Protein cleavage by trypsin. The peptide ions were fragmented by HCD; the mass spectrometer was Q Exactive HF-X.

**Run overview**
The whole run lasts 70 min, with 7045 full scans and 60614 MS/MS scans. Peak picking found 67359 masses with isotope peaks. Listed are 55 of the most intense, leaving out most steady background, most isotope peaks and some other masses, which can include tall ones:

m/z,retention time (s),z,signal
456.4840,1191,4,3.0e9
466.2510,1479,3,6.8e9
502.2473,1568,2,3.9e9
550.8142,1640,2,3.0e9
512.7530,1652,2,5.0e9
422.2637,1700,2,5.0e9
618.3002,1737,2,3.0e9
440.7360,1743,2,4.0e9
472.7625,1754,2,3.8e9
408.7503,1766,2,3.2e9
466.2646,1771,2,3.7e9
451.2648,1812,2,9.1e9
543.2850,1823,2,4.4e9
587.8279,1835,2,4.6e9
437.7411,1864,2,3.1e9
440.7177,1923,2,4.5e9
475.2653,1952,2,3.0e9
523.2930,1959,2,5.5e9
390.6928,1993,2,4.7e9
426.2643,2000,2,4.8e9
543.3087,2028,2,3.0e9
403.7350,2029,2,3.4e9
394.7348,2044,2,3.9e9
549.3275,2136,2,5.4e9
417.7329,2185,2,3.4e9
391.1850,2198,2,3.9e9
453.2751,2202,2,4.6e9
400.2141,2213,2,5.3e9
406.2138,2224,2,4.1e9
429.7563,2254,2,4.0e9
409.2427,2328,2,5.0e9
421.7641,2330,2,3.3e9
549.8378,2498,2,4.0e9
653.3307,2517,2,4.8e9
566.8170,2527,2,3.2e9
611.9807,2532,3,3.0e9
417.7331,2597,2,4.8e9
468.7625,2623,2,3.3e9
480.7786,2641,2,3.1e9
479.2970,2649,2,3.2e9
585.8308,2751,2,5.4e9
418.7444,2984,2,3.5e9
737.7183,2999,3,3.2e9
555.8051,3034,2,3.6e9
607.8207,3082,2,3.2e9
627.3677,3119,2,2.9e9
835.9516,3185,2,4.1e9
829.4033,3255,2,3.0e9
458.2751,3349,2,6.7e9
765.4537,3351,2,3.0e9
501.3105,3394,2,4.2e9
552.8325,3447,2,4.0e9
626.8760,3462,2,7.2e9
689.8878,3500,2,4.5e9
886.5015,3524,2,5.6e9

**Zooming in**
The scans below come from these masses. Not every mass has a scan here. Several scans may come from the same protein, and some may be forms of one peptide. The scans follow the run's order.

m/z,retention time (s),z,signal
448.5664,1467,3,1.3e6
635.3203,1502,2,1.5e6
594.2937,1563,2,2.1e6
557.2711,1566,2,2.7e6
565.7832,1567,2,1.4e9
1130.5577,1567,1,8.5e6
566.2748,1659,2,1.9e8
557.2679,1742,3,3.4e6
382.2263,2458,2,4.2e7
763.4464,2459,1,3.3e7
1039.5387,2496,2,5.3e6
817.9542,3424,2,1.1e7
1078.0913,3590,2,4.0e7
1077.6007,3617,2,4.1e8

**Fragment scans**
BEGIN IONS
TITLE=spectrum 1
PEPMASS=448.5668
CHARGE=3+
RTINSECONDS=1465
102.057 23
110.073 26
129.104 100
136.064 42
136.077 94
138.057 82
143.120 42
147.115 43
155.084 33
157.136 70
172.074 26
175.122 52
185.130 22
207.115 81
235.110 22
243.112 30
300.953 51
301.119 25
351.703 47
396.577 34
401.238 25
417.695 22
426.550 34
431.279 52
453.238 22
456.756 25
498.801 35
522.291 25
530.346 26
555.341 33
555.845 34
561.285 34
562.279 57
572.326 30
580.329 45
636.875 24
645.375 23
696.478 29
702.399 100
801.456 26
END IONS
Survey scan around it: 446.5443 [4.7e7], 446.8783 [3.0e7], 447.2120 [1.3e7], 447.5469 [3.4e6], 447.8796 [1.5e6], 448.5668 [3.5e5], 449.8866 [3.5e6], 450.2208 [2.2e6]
Match: NGENQVGDVAK(+57.02)R 75%
Identified fragments:
175.122 → y1
431.279 → y3
530.346 → y4
645.375 → y5
702.399 → y6
351.703 → y6++
401.238 → y7++
522.291 → y9++
172.074 → b2
301.119 → b3
456.756 → y8-NH3++
102.057 → imm E

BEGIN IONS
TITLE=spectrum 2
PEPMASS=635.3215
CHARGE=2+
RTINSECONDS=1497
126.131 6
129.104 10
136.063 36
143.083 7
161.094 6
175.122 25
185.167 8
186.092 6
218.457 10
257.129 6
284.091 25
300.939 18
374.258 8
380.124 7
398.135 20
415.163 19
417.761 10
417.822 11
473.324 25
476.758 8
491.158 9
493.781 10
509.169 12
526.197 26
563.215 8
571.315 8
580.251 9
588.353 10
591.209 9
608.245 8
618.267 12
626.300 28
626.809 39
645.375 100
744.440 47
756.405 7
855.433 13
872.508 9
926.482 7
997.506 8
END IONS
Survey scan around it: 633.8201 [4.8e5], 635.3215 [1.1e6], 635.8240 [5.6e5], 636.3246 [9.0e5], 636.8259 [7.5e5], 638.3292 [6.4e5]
Match: N(-17.03)GENQVGDVAKR 70%
Identified fragments:
175.122 → y1
374.258 → y3
473.324 → y4
588.353 → y5
645.375 → y6
744.440 → y7
872.508 → y8
493.781 → y9++
284.091 → b3
398.135 → b4
526.197 → b5
380.124 → b4-H2O
509.169 → b5-NH3
608.245 → b6-NH3
626.809 → precursor-NH3++

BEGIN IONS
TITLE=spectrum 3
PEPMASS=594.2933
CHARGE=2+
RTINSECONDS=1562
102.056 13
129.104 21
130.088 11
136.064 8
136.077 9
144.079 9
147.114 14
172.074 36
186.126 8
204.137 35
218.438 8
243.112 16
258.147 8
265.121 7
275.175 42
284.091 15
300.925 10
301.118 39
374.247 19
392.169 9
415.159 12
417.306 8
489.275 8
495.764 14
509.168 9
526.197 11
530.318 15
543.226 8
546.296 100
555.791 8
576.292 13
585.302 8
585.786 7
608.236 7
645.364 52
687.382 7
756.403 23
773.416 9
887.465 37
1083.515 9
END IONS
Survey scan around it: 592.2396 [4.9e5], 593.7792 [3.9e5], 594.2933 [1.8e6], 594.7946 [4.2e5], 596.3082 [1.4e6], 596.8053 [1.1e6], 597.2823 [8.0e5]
Match: no reliable match

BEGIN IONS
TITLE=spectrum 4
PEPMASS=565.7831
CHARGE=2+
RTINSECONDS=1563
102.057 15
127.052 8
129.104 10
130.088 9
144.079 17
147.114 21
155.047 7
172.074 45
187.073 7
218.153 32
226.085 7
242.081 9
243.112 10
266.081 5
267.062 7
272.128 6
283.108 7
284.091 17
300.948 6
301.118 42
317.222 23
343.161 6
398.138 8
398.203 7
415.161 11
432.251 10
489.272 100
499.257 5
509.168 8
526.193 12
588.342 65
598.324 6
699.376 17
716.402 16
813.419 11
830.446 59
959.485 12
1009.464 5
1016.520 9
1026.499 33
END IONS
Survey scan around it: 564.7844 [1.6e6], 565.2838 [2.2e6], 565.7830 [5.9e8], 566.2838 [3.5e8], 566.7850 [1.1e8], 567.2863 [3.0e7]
Match: NGENQVGDVAK 99%
Identified fragments:
147.114 → y1
218.153 → y2
317.222 → y3
432.251 → y4
489.272 → y5
588.342 → y6
716.402 → y7
830.446 → y8
959.485 → y9
1016.520 → y10
172.074 → b2
301.118 → b3
415.161 → b4
129.104 → y1-H2O
130.088 → y1-NH3
699.376 → y7-NH3
813.419 → y8-NH3
155.047 → b2-NH3
283.108 → b3-H2O
284.091 → b3-NH3
398.138 → b4-NH3
526.193 → b5-NH3
144.079 → a2
187.073 → GE internal
243.112 → NQ internal
272.128 → VGD internal
102.057 → imm E

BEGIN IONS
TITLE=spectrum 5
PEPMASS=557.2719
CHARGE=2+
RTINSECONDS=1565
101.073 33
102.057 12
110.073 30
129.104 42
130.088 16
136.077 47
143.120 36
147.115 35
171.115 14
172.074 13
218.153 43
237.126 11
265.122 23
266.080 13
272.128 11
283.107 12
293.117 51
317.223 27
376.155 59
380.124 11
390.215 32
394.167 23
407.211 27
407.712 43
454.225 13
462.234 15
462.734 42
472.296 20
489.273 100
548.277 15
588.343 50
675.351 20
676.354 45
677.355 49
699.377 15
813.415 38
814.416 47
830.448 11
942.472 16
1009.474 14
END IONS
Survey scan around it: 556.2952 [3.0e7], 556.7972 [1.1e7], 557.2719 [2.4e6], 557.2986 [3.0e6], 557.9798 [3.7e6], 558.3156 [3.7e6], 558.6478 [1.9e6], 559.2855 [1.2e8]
Match: NGEN(-17.03)QVGDVAK 45%; or NGENQ(-17.03)VGDVAK 25%
The doubt is over which residue is modified.
Identified fragments under the best match:
147.115 → y1
218.153 → y2
317.223 → y3
489.273 → y5
588.343 → y6
813.415 → y8
407.211 → y8++
942.472 → y9
172.074 → b2
129.104 → y1-H2O
130.088 → y1-NH3
699.377 → y7-NH3
462.734 → y9-H2O++
283.107 → b3-H2O
380.124 → b4-H2O
272.128 → VGD internal
101.073 → imm Q
102.057 → imm E

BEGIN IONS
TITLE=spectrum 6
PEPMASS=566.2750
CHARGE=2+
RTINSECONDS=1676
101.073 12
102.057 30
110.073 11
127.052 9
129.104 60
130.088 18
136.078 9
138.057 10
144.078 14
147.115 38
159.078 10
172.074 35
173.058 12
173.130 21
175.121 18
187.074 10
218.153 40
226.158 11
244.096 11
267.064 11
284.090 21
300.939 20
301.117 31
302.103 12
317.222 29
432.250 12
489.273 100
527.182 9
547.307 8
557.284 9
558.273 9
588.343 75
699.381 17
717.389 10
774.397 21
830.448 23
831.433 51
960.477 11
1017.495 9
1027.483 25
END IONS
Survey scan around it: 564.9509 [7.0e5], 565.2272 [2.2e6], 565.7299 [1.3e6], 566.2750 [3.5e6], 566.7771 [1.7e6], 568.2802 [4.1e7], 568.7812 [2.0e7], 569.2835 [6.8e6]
Compared with scan 4, this peptide measures about 0.98 Da heavier. Recurring here: that scan's b2, b3, y1, y2, y3, y4, y5 and y6. Shifted by that mass: that scan's y7 to 717.389, y8 to 831.433, y9 to 960.477, y10 to 1017.495.
Match: NGENQ(+0.98)VGDVAK 65%; or NGEN(+0.98)QVGDVAK 30%
The doubt is over which residue is modified.
Identified fragments under the best match:
147.115 → y1
218.153 → y2
317.222 → y3
432.250 → y4
489.273 → y5
588.343 → y6
717.389 → y7
831.433 → y8
960.477 → y9
1017.495 → y10
172.074 → b2
301.117 → b3
129.104 → y1-H2O
130.088 → y1-NH3
699.381 → y7-H2O
284.090 → b3-NH3
527.182 → b5-NH3
144.078 → a2
159.078 → GE-CO internal
173.058 → GD internal
187.074 → GE internal
244.096 → EN internal
102.057 → imm E

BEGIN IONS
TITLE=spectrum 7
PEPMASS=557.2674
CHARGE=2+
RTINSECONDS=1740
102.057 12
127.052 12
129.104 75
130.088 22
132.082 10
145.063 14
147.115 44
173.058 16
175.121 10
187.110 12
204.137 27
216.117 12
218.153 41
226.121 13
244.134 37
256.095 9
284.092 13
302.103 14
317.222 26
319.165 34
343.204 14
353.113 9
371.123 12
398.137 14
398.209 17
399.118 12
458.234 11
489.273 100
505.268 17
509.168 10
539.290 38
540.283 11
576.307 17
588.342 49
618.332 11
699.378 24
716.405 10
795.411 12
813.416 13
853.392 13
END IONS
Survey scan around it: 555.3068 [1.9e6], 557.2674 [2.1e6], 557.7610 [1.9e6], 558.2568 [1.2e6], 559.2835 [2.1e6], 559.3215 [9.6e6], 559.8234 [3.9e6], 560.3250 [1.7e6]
Match: NGEN(-17.03)QVGDVAK 45%; or N(-17.03)GENQVGDVAK 25%
The doubt is over which residue is modified.
Identified fragments under the best match:
147.115 → y1
218.153 → y2
317.222 → y3
489.273 → y5
588.342 → y6
716.405 → y7
813.416 → y8
398.137 → b4
129.104 → y1-H2O
130.088 → y1-NH3
699.378 → y7-NH3
795.411 → y8-H2O
398.209 → y8-H2O++
284.092 → b3-NH3
509.168 → b5-NH3
145.063 → GD-CO internal
173.058 → GD internal
102.057 → imm E

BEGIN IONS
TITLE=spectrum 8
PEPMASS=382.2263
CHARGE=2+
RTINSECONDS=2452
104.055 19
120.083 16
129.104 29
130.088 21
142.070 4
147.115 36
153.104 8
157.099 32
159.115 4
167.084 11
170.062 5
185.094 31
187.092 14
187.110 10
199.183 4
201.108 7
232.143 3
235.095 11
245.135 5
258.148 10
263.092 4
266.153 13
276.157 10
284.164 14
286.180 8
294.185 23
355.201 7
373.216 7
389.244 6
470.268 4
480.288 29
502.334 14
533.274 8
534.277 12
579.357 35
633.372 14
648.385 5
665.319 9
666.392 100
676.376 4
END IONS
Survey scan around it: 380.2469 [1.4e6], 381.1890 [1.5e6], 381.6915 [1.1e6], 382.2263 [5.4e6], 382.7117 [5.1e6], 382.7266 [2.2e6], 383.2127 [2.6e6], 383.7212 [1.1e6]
Match: PSVVSFK 98%
Identified fragments:
147.115 → y1
294.185 → y2
480.288 → y4
579.357 → y5
666.392 → y6
185.094 → b2
284.164 → b3
470.268 → b5
129.104 → y1-H2O
130.088 → y1-NH3
648.385 → y6-H2O
167.084 → b2-H2O
266.153 → b3-H2O
157.099 → a2
373.216 → precursor-H2O++
159.115 → SV-CO internal
187.110 → SV internal
286.180 → SVV internal
120.083 → imm F

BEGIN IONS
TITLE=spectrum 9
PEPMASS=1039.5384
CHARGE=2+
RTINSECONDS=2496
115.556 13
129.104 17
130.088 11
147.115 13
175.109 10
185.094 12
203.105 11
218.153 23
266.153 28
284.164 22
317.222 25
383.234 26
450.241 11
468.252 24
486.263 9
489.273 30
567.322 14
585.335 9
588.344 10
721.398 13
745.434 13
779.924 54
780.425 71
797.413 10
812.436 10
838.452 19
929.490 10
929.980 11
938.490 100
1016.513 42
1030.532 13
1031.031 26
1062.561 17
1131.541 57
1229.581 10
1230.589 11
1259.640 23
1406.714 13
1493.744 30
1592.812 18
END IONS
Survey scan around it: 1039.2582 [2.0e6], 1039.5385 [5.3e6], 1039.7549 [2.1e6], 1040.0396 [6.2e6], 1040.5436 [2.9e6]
Against scan 4, the neutral mass is about 947.51 Da heavier. Shared peaks include that scan's y1, y2, y3, y5, y6 and y10.
Match: TTPSVVSFKN(+0.98)GENQVGDVAK 99%
Identified fragments:
147.115 → y1
218.153 → y2
317.222 → y3
489.273 → y5
588.344 → y6
1016.513 → y10
1131.541 → y11
1259.640 → y12
1406.714 → y13
1493.744 → y14
1592.812 → y15
938.490 → y18++
203.105 → b2
486.263 → b5
585.335 → b6
1062.561 → b10
129.104 → y1-H2O
130.088 → y1-NH3
812.436 → y8-H2O
929.490 → y18-H2O++
929.980 → y18-NH3++
185.094 → b2-H2O
468.252 → b5-H2O
567.322 → b6-H2O
175.109 → a2
1030.532 → precursor-H2O++
1031.031 → precursor-NH3++
266.153 → PSV-H2O internal
284.164 → PSV internal
383.234 → PSVV internal

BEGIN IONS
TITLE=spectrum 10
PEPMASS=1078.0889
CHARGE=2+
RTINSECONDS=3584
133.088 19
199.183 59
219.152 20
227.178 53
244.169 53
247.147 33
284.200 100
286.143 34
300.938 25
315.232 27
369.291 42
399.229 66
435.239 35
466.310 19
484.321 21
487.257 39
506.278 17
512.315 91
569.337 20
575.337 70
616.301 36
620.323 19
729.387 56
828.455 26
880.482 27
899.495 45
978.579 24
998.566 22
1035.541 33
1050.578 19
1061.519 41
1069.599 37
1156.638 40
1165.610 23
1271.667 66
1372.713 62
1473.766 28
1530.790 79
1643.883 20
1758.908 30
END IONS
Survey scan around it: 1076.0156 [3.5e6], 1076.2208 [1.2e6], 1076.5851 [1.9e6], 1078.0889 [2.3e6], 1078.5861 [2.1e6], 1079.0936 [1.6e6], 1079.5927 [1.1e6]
Match: IIGIDLGTTN(+0.98)SAVAVLEGGEPK 99%
Identified fragments:
244.169 → y2
487.257 → y5
616.301 → y6
729.387 → y7
828.455 → y8
899.495 → y9
998.566 → y10
1069.599 → y11
1156.638 → y12
1271.667 → y13
1372.713 → y14
1473.766 → y15
1530.790 → y16
1643.883 → y17
1758.908 → y18
227.178 → b2
284.200 → b3
512.315 → b5
199.183 → a2
484.321 → a5
286.143 → GID internal
399.229 → IGID internal

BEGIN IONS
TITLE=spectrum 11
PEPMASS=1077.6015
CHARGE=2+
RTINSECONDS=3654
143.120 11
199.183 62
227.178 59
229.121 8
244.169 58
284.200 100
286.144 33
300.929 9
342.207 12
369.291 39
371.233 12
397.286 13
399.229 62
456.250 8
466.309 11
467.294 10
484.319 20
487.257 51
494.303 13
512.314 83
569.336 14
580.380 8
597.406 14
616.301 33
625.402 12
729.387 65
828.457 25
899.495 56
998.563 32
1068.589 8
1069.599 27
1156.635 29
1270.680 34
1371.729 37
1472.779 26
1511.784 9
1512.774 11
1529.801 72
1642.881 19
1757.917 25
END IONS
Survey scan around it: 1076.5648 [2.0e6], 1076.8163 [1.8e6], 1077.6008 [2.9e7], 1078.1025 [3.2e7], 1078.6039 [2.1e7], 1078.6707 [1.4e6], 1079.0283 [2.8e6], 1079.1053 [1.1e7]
Compared with scan 10, this peptide measures about 0.97 Da lighter. The peaks in common include scan 10's b5, y2, y5, y6, y7, y8, y9 and y11. Moved by the same mass: that scan's y13 to 1270.680, y14 to 1371.729, y15 to 1472.779, y16 to 1529.801, y17 to 1642.881.
Match: IIGIDLGTTNSAVAVLEGGEPK 99%
Identified fragments:
244.169 → y2
487.257 → y5
616.301 → y6
729.387 → y7
828.457 → y8
899.495 → y9
1069.599 → y11
1270.680 → y13
1371.729 → y14
1472.779 → y15
1529.801 → y16
1642.881 → y17
1757.917 → y18
227.178 → b2
284.200 → b3
397.286 → b4
512.314 → b5
625.402 → b6
998.563 → b10
1156.635 → b12
1511.784 → y16-H2O
1512.774 → y16-NH3
494.303 → b5-H2O
199.183 → a2
369.291 → a4
484.319 → a5
597.406 → a6
1068.589 → precursor-H2O++
229.121 → ID internal
286.144 → GID internal
342.207 → IDL internal
399.229 → IGID internal

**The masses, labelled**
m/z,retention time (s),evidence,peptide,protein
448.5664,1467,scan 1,NGENQVGDVAK(+57.02)R (uncertain),"dnaK, if the peptide is right"
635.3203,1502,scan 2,N(-17.03)GENQVGDVAKR (uncertain),"dnaK, if the peptide is right"
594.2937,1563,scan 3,unknown,-
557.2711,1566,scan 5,NGEN(-17.03)QVGDVAK (only a guess),"dnaK, if the peptide is right"
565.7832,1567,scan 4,NGENQVGDVAK,dnaK
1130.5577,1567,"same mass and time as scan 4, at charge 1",NGENQVGDVAK,dnaK
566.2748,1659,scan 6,NGENQ(+0.98)VGDVAK (site uncertain),dnaK
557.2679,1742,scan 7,NGEN(-17.03)QVGDVAK (only a guess),"dnaK, if the peptide is right"
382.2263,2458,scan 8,PSVVSFK,dnaK
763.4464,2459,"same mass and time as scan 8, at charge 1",PSVVSFK,dnaK
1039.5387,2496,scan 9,TTPSVVSFKN(+0.98)GENQVGDVAK,dnaK
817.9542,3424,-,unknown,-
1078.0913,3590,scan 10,IIGIDLGTTN(+0.98)SAVAVLEGGEPK,dnaK
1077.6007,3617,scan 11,IIGIDLGTTNSAVAVLEGGEPK,dnaK

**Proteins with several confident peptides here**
- Scans 4, 6, 8, 9, 10 and 11: 4 peptides of Chaperone protein DnaK (dnaK, A0A9Q3XUY8). These scans cover residues 4-25 and 35-54 of its 614 residues. Scans 1, 2, 5 and 7 may belong here too.